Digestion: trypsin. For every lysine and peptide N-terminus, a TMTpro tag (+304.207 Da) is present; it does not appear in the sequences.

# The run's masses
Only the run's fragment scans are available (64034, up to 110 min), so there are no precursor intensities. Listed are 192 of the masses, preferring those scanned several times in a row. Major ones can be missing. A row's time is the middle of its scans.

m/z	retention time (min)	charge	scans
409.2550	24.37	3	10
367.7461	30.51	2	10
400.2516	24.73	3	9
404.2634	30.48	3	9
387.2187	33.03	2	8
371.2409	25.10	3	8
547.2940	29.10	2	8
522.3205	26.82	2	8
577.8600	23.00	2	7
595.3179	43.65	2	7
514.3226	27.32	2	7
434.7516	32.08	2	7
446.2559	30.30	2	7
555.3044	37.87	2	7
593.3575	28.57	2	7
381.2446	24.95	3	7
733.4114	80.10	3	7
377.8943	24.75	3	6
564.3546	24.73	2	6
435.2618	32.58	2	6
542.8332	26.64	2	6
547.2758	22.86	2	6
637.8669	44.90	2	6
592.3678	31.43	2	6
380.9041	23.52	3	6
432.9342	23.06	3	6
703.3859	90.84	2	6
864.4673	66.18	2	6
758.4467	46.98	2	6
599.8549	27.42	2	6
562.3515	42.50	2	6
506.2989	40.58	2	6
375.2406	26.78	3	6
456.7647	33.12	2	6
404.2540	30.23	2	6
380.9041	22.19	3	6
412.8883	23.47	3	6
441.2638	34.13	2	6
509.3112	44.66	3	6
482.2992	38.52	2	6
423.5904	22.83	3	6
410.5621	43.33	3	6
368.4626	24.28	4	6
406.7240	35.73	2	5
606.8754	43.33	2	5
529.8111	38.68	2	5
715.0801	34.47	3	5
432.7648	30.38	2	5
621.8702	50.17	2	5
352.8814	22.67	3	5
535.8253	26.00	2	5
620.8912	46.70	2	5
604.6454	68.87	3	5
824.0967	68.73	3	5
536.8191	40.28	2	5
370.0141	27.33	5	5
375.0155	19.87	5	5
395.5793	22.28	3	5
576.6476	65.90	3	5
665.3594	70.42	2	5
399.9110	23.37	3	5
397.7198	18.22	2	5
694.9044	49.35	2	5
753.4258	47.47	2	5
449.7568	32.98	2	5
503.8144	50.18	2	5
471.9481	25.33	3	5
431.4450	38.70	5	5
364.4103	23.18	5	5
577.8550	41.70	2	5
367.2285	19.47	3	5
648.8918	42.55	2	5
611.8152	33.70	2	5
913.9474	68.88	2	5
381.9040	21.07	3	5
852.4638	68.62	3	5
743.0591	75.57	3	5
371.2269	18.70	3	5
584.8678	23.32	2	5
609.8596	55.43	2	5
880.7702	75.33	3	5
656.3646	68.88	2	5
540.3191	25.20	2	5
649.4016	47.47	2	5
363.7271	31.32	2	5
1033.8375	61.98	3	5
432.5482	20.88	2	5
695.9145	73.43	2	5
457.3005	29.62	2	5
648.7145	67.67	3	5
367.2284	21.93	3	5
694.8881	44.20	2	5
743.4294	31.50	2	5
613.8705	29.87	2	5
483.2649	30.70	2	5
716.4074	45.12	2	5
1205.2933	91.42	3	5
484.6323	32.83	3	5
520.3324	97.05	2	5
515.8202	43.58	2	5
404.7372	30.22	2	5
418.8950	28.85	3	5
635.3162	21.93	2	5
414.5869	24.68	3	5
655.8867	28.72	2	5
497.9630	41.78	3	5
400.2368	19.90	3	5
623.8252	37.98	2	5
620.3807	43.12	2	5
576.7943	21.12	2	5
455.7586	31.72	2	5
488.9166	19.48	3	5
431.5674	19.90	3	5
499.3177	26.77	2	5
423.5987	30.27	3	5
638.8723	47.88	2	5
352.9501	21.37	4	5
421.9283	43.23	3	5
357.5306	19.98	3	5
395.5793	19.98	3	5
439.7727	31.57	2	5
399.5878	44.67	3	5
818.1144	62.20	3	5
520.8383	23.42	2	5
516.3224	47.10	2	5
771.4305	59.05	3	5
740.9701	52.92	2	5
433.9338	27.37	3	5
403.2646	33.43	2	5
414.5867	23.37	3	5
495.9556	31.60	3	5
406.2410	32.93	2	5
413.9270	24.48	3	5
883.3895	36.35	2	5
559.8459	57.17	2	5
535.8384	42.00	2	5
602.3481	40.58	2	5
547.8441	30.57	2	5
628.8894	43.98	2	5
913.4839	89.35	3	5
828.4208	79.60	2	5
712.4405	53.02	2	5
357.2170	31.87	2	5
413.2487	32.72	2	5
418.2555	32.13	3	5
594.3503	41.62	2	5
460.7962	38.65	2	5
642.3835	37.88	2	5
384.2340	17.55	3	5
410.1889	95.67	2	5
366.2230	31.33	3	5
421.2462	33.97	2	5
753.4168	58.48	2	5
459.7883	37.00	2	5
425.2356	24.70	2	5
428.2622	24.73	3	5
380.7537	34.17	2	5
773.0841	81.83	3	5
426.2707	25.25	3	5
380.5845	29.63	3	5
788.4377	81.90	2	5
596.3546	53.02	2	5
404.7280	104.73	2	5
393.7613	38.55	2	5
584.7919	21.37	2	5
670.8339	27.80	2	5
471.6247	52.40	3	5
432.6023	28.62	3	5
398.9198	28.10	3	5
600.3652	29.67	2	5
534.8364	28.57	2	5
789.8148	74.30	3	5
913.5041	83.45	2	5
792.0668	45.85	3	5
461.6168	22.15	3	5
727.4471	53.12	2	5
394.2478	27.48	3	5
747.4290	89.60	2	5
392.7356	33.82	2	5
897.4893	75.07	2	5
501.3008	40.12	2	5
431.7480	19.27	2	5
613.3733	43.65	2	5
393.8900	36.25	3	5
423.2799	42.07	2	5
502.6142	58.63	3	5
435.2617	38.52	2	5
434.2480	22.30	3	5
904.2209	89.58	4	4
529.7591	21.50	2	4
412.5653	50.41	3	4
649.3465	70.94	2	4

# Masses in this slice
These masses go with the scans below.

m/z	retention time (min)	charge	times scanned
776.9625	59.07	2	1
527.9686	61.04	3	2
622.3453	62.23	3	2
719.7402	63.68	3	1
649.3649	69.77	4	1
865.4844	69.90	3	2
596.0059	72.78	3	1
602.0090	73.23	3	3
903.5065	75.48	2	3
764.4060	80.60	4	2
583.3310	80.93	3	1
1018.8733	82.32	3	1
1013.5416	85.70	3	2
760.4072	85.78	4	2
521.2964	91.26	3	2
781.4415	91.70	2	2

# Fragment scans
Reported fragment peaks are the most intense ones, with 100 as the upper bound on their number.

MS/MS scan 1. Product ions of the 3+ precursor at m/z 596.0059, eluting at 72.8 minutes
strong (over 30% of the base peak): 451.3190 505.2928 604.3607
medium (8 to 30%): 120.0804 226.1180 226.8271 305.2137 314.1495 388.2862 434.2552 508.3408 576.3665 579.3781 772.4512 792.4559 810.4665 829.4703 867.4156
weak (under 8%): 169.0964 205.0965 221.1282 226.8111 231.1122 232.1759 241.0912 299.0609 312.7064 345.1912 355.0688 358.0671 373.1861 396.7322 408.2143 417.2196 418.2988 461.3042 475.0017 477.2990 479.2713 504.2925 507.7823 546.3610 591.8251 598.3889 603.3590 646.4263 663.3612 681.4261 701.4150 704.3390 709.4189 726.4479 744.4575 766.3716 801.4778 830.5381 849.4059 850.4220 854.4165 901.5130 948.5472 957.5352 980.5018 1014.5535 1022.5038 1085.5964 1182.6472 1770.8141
Candidate sequences:
#1 EAVPAGFET[Dehydrated]FK (0.85)
#2 other (0.15)
Fragment ions: F immonium (120.0804); PA internal (169.0964); GF internal (205.0965); PAG internal (226.1180); T[Dehydrated]F internal (231.1122); cleaved tag (305.2137); PAGF internal (373.1861); y4-H2O^2 (396.7322); b1 (434.2552); y1 (451.3190); a2 (477.2990); y5^2 (479.2713); b2 (505.2928); y6^2 (507.7823); a3 (576.3665); y8^2 (591.8251); y2 (598.3889); b3 (604.3607); y3 (681.4261); b4 (701.4150); a5 (744.4575); b5 (772.4512); y4-H2O (792.4559); a6 (801.4778); y4 (810.4665); b6 (829.4703); y5 (957.5352); y6 (1014.5535); y7 (1085.5964); y8 (1182.6472)

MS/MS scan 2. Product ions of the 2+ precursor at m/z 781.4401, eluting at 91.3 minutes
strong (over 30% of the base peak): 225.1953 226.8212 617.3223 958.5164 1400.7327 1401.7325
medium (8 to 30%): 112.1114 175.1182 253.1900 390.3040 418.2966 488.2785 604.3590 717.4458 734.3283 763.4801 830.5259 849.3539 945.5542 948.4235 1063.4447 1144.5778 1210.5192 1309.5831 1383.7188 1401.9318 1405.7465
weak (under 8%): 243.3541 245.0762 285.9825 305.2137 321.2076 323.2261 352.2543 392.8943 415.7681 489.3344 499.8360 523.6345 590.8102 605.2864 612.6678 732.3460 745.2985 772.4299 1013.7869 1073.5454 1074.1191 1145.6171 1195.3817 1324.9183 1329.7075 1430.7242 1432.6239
Candidate sequences:
#1 LADLLDEALER (0.99)
Fragment ions: y1 (175.1182); cleaved tag (305.2137); a1 (390.3040); b1 (418.2966); y4 (488.2785); b2 (489.3344); b3 (604.3590); y5 (617.3223); b4 (717.4458); y6 (732.3460); p-H2O^2 (772.4299); b5 (830.5259); b6 (945.5542); y8 (958.5164); y9 (1073.5454); y10 (1144.5778)

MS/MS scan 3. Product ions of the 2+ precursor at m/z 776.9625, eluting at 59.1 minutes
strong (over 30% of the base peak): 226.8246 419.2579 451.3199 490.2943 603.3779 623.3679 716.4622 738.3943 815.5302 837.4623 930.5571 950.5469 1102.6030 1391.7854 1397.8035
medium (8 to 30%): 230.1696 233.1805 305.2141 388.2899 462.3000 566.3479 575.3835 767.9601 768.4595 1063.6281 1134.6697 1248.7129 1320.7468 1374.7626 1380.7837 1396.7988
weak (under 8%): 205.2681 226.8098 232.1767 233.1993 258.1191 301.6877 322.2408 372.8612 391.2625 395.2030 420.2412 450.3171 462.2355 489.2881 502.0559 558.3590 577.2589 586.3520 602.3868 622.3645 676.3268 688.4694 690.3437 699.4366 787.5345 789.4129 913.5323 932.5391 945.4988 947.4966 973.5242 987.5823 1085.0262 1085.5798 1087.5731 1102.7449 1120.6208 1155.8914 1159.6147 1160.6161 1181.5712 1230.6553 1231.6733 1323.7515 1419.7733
Candidate sequences:
#1 NAILVDGDK (0.99)
Fragment ions: cleaved tag (305.2141); a1 (391.2625); b1 (419.2579); y1 (451.3199); a2 (462.3000); b2 (490.2943); y2 (566.3479); a3 (575.3835); b3-NH3 (586.3520); b3 (603.3779); y3 (623.3679); a4 (688.4694); b4-NH3 (699.4366); b4 (716.4622); y4 (738.3943); p-H2O^2 (767.9601); p-H2O^2 isotope (768.4595); a5 (787.5345); b5 (815.5302); y5 (837.4623); b6-NH3 (913.5323); b6 (930.5571); y6-H2O (932.5391); y6 (950.5469); b7 (987.5823); y7 (1063.6281); b8-NH3 (1085.5798); b8 (1102.6030); y8 (1134.6697)

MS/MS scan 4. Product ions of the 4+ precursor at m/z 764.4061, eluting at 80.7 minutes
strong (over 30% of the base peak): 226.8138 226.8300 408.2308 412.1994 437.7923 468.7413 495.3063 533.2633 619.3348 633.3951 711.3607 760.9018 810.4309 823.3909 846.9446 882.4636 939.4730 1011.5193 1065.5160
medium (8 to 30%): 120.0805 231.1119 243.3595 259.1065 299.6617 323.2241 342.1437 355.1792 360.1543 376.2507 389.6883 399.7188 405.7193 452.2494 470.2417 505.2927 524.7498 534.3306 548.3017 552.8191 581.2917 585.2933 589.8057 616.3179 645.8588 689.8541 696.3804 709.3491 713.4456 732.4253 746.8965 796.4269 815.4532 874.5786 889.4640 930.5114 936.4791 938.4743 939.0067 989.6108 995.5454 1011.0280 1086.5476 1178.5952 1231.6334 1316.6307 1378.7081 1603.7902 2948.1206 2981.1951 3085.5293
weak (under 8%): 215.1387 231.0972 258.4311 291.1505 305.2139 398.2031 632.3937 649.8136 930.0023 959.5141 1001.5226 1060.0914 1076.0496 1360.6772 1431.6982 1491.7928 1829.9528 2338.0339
Candidate sequences:
#1 M[Oxidation]EQNLELLATAETWDN[Deamidated]GKPIR (0.99)
Fragment ions: cleaved tag (305.2139); y5^2 (437.7923); b1 (452.2494); y6^2 (495.3063); y7^2 (552.8191); b2 (581.2917); y19^4 (619.3348); y8^2 (645.8588); y9^2 (696.3804); b3 (709.3491); y10^2 (760.9018); y11^2 (796.4269); b4 (823.3909); y12^2 (846.9446); y5 (874.5786); y13^2 (882.4636); y14-H2O^2 (930.0023); y14-H2O^2 isotope (930.5114); b5 (936.4791); y14^2 (939.0067); y6 (989.6108); y15^2 (995.5454); b6-CH4SO (1001.5226); b6 (1065.5160); b7 (1178.5952)

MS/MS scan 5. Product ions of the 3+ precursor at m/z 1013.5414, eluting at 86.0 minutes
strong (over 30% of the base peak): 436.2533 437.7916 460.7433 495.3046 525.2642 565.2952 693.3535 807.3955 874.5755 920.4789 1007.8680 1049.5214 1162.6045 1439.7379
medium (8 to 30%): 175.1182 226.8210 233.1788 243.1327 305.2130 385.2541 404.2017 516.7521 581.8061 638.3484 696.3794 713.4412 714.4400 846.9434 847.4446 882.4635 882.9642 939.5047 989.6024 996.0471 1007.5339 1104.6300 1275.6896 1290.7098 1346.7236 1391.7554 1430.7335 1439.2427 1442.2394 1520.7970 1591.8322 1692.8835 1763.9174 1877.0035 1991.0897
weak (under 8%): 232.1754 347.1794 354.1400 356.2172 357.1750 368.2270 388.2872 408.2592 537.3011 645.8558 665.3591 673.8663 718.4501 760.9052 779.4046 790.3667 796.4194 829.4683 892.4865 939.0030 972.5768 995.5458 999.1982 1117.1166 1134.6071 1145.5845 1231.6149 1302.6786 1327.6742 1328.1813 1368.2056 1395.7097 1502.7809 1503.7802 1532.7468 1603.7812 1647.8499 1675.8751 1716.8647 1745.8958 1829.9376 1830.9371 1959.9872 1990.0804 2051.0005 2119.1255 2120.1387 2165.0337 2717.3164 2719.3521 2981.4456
Compared with scan 4, the neutral mass is about 15.99 Da lighter. The peaks in common include scan 4's y8^2, y9^2, y10^2, y11^2, y12^2, y13^2, y14^2 and y15^2. Moved by the same mass: scan 4's b1 to 436.2533, b2 to 565.2952, b3 to 693.3535, b4 to 807.3955, b5 to 920.4789.
Candidate sequences:
#1 MEQNLELLATAETWDN[Deamidated]GKPIR (0.99)
Fragment ions: y1 (175.1182); LE internal (243.1327); cleaved tag (305.2130); LEL internal (356.2172); NLE internal (357.1750); y3-NH3 (368.2270); y3 (385.2541); a1 (408.2592); b1 (436.2533); y5^2 (437.7916); y6^2 (495.3046); a2 (537.3011); b2 (565.2952); y8^2 (645.8558); a3 (665.3591); b3 (693.3535); y9^2 (696.3794); y10^2 (760.9052); a4 (779.4046); b4-NH3 (790.3667); y11^2 (796.4194); b4 (807.3955); y12^2 (846.9434); y12^2 isotope (847.4446); y5 (874.5755); y13^2 (882.4635); y13^2 isotope (882.9642); a5 (892.4865); b5 (920.4789); y14^2 (939.0030); y14^2 isotope (939.5047); y6-NH3 (972.5768); y6 (989.6024); y15^2 (995.5458); y15^2 isotope (996.0471); p-H2O^3 (1007.5339); p-NH3^3 (1007.8680); b6 (1049.5214); y7 (1104.6300); a7 (1134.6071); b7-NH3 (1145.5845); b7 (1162.6045); b8 (1275.6896); y8 (1290.7098); b18^2 (1327.6742); b18^2 isotope (1328.1813); b9 (1346.7236); y9 (1391.7554); b10-NH3 (1430.7335); y10-H2O (1502.7809); y10-NH3 (1503.7802); y10 (1520.7970); y11 (1591.8322); b12 (1647.8499); y12 (1692.8835); y13-H2O (1745.8958); y13 (1763.9174); y14 (1877.0035); y15 (1990.0804); y15 isotope (1991.0897); y16 (2119.1255); y16 isotope (2120.1387); b16 (2165.0337)

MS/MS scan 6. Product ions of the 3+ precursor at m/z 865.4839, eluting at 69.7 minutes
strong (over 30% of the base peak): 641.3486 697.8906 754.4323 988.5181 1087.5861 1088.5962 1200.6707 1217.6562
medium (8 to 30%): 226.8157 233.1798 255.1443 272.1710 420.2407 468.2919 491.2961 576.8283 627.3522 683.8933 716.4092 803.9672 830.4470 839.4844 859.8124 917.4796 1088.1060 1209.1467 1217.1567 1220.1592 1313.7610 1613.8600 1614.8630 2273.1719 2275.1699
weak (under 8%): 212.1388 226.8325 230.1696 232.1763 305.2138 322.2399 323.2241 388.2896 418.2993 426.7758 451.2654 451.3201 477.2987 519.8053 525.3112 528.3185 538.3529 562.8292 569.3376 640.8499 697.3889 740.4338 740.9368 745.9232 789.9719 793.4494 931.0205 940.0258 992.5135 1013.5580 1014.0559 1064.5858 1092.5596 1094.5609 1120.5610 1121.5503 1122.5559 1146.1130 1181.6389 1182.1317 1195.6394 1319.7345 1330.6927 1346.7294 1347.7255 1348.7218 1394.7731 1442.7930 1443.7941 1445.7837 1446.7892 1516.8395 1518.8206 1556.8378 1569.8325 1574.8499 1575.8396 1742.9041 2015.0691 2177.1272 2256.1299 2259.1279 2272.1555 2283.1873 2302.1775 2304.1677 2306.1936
Candidate sequences:
#1 DKEGNEIIVASNFTPVPR (0.99)
Fragment ions: y2-NH3 (255.1443); y2 (272.1710); cleaved tag (305.2138); b1 (420.2407); b2^2 (426.7758); y4-NH3 (451.2654); y4 (468.2919); b3^2 (491.2961); b4^2 (519.8053); y5 (569.3376); b5^2 (576.8283); b6^2 (641.3486); b7^2 (697.8906); y6 (716.4092); b8-NH3^2 (745.9232); b8^2 (754.4323); b9^2 (803.9672); y7 (830.4470); b10^2 (839.4844); p-NH3^3 (859.8124); y8 (917.4796); b12-H2O^2 (931.0205); b12^2 (940.0258); y9 (988.5181); b13^2 (1013.5580); b13^2 isotope (1014.0559); y10 (1087.5861); y17^2 (1088.1060); y10 isotope (1088.5962); y11 (1200.6707); y12 (1313.7610); b7 (1394.7731); y13 (1442.7930); y13 isotope (1443.7941); y14 (1556.8378); y15 (1613.8600); y15 isotope (1614.8630); y16 (1742.9041)

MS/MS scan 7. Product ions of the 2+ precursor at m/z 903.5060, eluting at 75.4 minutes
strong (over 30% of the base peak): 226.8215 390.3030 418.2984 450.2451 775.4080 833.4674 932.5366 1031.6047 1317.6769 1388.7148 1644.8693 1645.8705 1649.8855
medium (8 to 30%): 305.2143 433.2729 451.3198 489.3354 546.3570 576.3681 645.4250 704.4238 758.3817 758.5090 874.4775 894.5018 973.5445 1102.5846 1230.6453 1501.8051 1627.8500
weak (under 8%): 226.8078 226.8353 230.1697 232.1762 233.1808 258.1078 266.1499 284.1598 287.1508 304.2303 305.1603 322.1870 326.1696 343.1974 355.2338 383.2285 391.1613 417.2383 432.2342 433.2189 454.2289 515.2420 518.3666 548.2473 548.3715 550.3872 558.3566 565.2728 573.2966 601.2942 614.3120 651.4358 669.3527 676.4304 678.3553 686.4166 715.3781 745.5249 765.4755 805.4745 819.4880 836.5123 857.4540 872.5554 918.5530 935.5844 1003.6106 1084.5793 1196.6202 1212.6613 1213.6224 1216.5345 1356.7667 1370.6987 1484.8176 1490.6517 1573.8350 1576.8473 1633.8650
Candidate sequences:
#1 IASQEVVPLDQFR (0.99)
Fragment ions: QE internal (258.1078); y2-NH3 (305.1603); cleaved tag (305.2143); y2 (322.1870); PLD internal (326.1696); a1 (390.3030); DQF internal (391.1613); b1 (418.2984); y3-H2O (432.2342); y3-NH3 (433.2189); y3 (450.2451); PLDQ internal (454.2289); b2 (489.3354); y4-NH3 (548.2473); a3 (548.3715); b3-H2O (558.3566); y4 (565.2728); b3 (576.3681); PLDQF internal (601.2942); a4 (676.4304); y5 (678.3553); b4-H2O (686.4166); b4 (704.4238); y6-NH3 (758.3817); y6 (775.4080); a5 (805.4745); b5 (833.4674); y7-NH3 (857.4540); y7 (874.4775); p-H2O^2 (894.5018); b6 (932.5366); y8 (973.5445); a7 (1003.6106); b7 (1031.6047); y9-H2O (1084.5793); y9 (1102.5846); y10-NH3 (1213.6224); y10 (1230.6453); y11 (1317.6769); b10 (1356.7667); y12-H2O (1370.6987); y12 (1388.7148); b11 (1484.8176)

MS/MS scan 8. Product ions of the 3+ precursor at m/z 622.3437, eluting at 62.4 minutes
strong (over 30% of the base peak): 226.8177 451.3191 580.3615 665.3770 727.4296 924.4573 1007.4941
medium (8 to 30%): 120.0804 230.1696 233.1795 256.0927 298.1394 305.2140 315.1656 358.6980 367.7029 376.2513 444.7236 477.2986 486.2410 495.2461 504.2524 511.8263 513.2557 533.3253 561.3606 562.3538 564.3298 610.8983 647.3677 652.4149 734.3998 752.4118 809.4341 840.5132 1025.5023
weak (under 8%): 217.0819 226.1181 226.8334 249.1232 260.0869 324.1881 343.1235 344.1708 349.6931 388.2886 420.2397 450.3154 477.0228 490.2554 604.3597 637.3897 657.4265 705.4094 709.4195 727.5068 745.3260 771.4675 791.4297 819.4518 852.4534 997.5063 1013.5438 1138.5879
Candidate sequences:
#1 ATSTSGDTLFQ[Deamidated]K (0.99)
Fragment ions: F immonium (120.0804); DT internal (217.0819); SGD internal (260.0869); cleaved tag (305.2140); b1 (376.2513); y1 (451.3191); b2 (477.2986); y2-H2O (562.3538); b3 (564.3298); y2 (580.3615); b4-H2O (647.3677); b4 (665.3770); y3-H2O (709.4195); y3 (727.4296); b5-H2O (734.3998); b5 (752.4118); b6 (809.4341); y4 (840.5132); b7 (924.4573); a8 (997.5063); b8-H2O (1007.4941); b8 (1025.5023); b9 (1138.5879)

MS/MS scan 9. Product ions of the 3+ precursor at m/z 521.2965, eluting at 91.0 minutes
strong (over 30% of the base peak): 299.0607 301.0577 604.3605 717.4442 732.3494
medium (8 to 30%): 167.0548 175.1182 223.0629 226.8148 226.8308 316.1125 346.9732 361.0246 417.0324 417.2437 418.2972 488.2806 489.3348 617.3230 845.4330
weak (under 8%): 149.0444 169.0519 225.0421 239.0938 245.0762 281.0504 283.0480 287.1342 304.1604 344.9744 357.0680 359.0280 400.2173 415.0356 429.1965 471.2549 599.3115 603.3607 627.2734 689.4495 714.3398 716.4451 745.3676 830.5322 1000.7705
Same neutral mass as scan 2, at another charge and at about the same time. Recurring here: scan 2's b2, b3, b4, b5, y1, y4, y5 and y6.
Candidate sequences:
#1 LADLLDEALER (0.99)
Fragment ions: y1 (175.1182); DE internal (245.0762); y2-NH3 (287.1342); y2 (304.1604); DEA internal (316.1125); y3-NH3 (400.2173); y3 (417.2437); b1 (418.2972); LDEA internal (429.1965); y4-NH3 (471.2549); y4 (488.2806); b2 (489.3348); y5-H2O (599.3115); b3 (604.3605); y5 (617.3230); a4 (689.4495); y6-H2O (714.3398); b4 (717.4442); y6 (732.3494); b5 (830.5322); y7 (845.4330)

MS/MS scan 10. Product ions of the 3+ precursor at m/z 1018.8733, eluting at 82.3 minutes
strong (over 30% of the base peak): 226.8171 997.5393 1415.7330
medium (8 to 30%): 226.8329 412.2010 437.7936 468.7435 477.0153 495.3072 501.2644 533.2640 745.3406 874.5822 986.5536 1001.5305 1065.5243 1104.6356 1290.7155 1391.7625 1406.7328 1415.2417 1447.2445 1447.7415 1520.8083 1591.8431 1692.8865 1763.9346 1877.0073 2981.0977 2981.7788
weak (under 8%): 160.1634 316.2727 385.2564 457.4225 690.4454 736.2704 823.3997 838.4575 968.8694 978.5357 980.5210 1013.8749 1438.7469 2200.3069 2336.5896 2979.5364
The same neutral mass as scan 4, in a different charge state, but 2 min later. The peaks in common include scan 4's b4, b6, y5, y5^2 and y6^2.
Candidate sequences:
#1 M[Oxidation]EQNLELLATAETWDN[Deamidated]GKPIR (0.99)
Fragment ions: y3 (385.2564); y5^2 (437.7936); y6^2 (495.3072); b4 (823.3997); y5 (874.5822); y15-H2O^2 (986.5536); p-CH4SO^3 (997.5393); b6-CH4SO (1001.5305); b6 (1065.5243); y7 (1104.6356); y8 (1290.7155); y9 (1391.7625); y10 (1520.8083); y11 (1591.8431); y12 (1692.8865); y13 (1763.9346); y14 (1877.0073)

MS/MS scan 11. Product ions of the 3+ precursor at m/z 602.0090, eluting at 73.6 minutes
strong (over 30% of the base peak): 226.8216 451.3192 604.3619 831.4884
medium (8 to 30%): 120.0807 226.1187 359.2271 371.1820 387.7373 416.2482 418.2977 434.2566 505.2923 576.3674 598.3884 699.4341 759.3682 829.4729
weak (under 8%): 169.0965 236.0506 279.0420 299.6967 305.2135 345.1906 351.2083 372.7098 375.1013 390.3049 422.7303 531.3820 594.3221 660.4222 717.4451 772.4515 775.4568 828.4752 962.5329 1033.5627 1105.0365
Against scan 1, this peptide measures about 18.01 Da heavier. Shared peaks include that scan's b1, b2, b3, b5, b6, y1 and y2. Shifted by that mass: that scan's y3 to 699.4341, y4 to 828.4752.
Candidate sequences:
#1 EAVPAGFETFK (0.99)
Fragment ions: F immonium (120.0807); PA internal (169.0965); PAG internal (226.1187); y2^2 (299.6967); cleaved tag (305.2135); b1 (434.2566); y1 (451.3192); b2 (505.2923); a3 (576.3674); y2 (598.3884); b3 (604.3619); y3 (699.4341); b5 (772.4515); y4 (828.4752); b6 (829.4729)

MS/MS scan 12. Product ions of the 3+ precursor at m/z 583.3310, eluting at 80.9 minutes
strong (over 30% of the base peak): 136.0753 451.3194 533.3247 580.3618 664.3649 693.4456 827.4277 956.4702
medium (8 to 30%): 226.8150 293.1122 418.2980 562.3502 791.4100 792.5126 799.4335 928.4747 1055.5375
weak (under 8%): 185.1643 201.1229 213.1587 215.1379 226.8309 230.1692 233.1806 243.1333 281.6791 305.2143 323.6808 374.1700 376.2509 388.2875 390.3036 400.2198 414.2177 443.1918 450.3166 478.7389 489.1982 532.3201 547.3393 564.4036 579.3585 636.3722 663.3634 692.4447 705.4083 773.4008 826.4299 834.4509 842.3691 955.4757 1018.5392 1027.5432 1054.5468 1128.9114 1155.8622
Candidate sequences:
#1 LDMYEVIEK (0.99)
Fragment ions: Y immonium (136.0753); VI-CO internal (185.1643); VI internal (213.1587); IE-CO internal (215.1379); IE internal (243.1333); y2-H2O^2 (281.6791); YE internal (293.1122); cleaved tag (305.2143); a1 (390.3036); b1 (418.2980); y1 (451.3194); b2 (533.3247); y2-H2O (562.3502); y2 (580.3618); a3 (636.3722); b3 (664.3649); y3 (693.4456); y4 (792.5126); a4 (799.4335); b4 (827.4277); a5 (928.4747); b5 (956.4702); a6 (1027.5432); b6 (1055.5375)

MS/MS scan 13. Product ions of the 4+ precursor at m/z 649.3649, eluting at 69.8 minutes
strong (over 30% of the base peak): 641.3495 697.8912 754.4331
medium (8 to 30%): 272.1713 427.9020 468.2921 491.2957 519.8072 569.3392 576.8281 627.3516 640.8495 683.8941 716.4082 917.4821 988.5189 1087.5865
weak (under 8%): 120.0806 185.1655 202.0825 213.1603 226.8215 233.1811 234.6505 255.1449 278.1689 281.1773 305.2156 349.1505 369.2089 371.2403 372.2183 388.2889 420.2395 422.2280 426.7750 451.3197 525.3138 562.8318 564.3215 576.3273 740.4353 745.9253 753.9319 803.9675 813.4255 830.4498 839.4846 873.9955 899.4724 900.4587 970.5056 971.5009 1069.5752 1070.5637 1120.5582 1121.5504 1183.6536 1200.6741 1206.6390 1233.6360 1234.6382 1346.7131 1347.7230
The same neutral mass as scan 6, in a different charge state and at about the same time. The peaks in common include that scan's y4, y5, y6, y7, y8, y9, y10 and y11.
Candidate sequences:
#1 DKEGNEIIVASNFTPVPR (0.99)
Fragment ions: F immonium (120.0806); IV-CO internal (185.1655); SN internal (202.0825); IV internal (213.1603); y4^2 (234.6505); y2-NH3 (255.1449); y2 (272.1713); cleaved tag (305.2156); SNF internal (349.1505); y3 (371.2403); b1 (420.2395); b2^2 (426.7750); y4 (468.2921); b3^2 (491.2957); b4^2 (519.8072); y5 (569.3392); b5^2 (576.8281); b6^2 (641.3495); b7^2 (697.8912); y6 (716.4082); b8-NH3^2 (745.9253); b8^2 (754.4331); b9^2 (803.9675); y7-NH3 (813.4255); y7 (830.4498); b10^2 (839.4846); b11-H2O^2 (873.9955); y8-H2O (899.4724); y8-NH3 (900.4587); y8 (917.4821); y9-H2O (970.5056); y9-NH3 (971.5009); y9 (988.5189); y10-H2O (1069.5752); y10-NH3 (1070.5637); y10 (1087.5865); y11-NH3 (1183.6536); y11 (1200.6741)

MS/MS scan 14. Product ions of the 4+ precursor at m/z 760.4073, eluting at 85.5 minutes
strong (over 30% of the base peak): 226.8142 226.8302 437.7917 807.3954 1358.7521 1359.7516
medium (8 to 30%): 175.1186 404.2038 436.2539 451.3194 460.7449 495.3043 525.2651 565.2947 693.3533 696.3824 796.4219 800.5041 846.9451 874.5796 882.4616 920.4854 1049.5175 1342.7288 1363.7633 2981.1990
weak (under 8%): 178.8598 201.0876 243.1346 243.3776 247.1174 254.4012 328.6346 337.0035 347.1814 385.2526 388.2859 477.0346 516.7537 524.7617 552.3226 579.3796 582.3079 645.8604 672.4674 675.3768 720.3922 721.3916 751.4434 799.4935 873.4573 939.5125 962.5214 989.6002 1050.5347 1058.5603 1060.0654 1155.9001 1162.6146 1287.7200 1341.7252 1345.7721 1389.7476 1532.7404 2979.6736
Same neutral mass as scan 5, at another charge. Shared peaks include that scan's y5^2, y6, y6^2, y8^2, y9^2, y11^2, y12^2 and y13^2.
Candidate sequences:
#1 MEQNLELLATAETWDN[Deamidated]GKPIR (0.99)
Fragment ions: y1 (175.1186); y3 (385.2526); b1 (436.2539); y5^2 (437.7917); y6^2 (495.3043); b2 (565.2947); y8^2 (645.8604); b3 (693.3533); y9^2 (696.3824); y11^2 (796.4219); b4 (807.3954); y12^2 (846.9451); y13-H2O^2 (873.4573); y5 (874.5796); y13^2 (882.4616); b5 (920.4854); y6 (989.6002); b6 (1049.5175); y16^2 (1060.0654); b7 (1162.6146)

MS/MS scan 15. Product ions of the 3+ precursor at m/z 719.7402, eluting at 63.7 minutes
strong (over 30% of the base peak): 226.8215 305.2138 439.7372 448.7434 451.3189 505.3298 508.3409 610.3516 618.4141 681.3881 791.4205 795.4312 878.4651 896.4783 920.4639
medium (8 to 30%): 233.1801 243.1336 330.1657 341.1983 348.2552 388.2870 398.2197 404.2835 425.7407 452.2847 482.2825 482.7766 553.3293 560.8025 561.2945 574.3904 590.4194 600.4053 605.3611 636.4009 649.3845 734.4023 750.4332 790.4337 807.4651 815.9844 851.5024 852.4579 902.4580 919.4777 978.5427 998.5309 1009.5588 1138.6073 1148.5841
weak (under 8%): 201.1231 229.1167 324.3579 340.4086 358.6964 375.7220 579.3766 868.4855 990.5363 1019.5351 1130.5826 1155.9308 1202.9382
Candidate sequences:
#1 TGSVTLDVGDVGNGAGK with an M+2 precursor (0.80)
#2 TGSVTLDVGDVGN[Deamidated]GAGK with an M+1 precursor (0.10)
The extra dalton could be deamidation or an isotope peak.
Fragment ions (top candidate): cleaved tag (305.2138); y5^2 (375.7220); y1 (451.3189); y2 (508.3409); y3 (579.3766); y4 (636.4009); b4 (649.3845); b5 (750.4332); y6-NH3 (790.4337); y6 (807.4651); b7 (978.5427)

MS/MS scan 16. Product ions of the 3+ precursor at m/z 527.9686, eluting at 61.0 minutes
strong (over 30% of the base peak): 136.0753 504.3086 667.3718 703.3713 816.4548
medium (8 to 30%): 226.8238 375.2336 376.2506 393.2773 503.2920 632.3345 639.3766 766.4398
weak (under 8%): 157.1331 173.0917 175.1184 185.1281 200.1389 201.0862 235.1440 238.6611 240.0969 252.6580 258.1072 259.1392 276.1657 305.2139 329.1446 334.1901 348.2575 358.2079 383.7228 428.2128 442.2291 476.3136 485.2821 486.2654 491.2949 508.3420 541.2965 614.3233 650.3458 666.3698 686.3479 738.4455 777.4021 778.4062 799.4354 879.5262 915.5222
Candidate sequences:
#1 AQYVLAEQVTR (0.99)
Fragment ions: Y immonium (136.0753); LA-CO internal (157.1331); AE-CO internal (173.0917); y1 (175.1184); LA internal (185.1281); AE internal (201.0862); EQ-H2O internal (240.0969); EQ internal (258.1072); y2-NH3 (259.1392); y2 (276.1657); cleaved tag (305.2139); AEQ internal (329.1446); a1 (348.2575); y3-NH3 (358.2079); y3 (375.2336); b1 (376.2506); AEQV internal (428.2128); LAEQ internal (442.2291); a2 (476.3136); y4-H2O (485.2821); y4-NH3 (486.2654); y4 (503.2920); b2 (504.3086); y5-H2O (614.3233); y5 (632.3345); a3 (639.3766); b3-NH3 (650.3458); b3 (667.3718); y6-NH3 (686.3479); y6 (703.3713); a4 (738.4455); b4 (766.4398); y7-NH3 (799.4354); y7 (816.4548); b5 (879.5262); y8 (915.5222)

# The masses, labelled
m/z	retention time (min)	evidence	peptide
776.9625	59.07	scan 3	NAILVDGDK
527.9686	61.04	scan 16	AQYVLAEQVTR
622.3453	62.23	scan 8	ATSTSGDTLFQ[Deamidated]K
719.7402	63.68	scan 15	TGSVTLDVGDVGNGAGK with an M+2 precursor (uncertain)
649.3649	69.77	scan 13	DKEGNEIIVASNFTPVPR
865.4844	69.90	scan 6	DKEGNEIIVASNFTPVPR
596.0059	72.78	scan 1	EAVPAGFET[Dehydrated]FK
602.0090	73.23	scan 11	EAVPAGFETFK
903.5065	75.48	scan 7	IASQEVVPLDQFR
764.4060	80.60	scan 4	M[Oxidation]EQNLELLATAETWDN[Deamidated]GKPIR
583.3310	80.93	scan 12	LDMYEVIEK
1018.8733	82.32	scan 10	M[Oxidation]EQNLELLATAETWDN[Deamidated]GKPIR
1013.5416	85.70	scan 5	MEQNLELLATAETWDN[Deamidated]GKPIR
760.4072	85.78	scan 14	MEQNLELLATAETWDN[Deamidated]GKPIR
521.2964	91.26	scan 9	LADLLDEALER
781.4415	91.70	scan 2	LADLLDEALER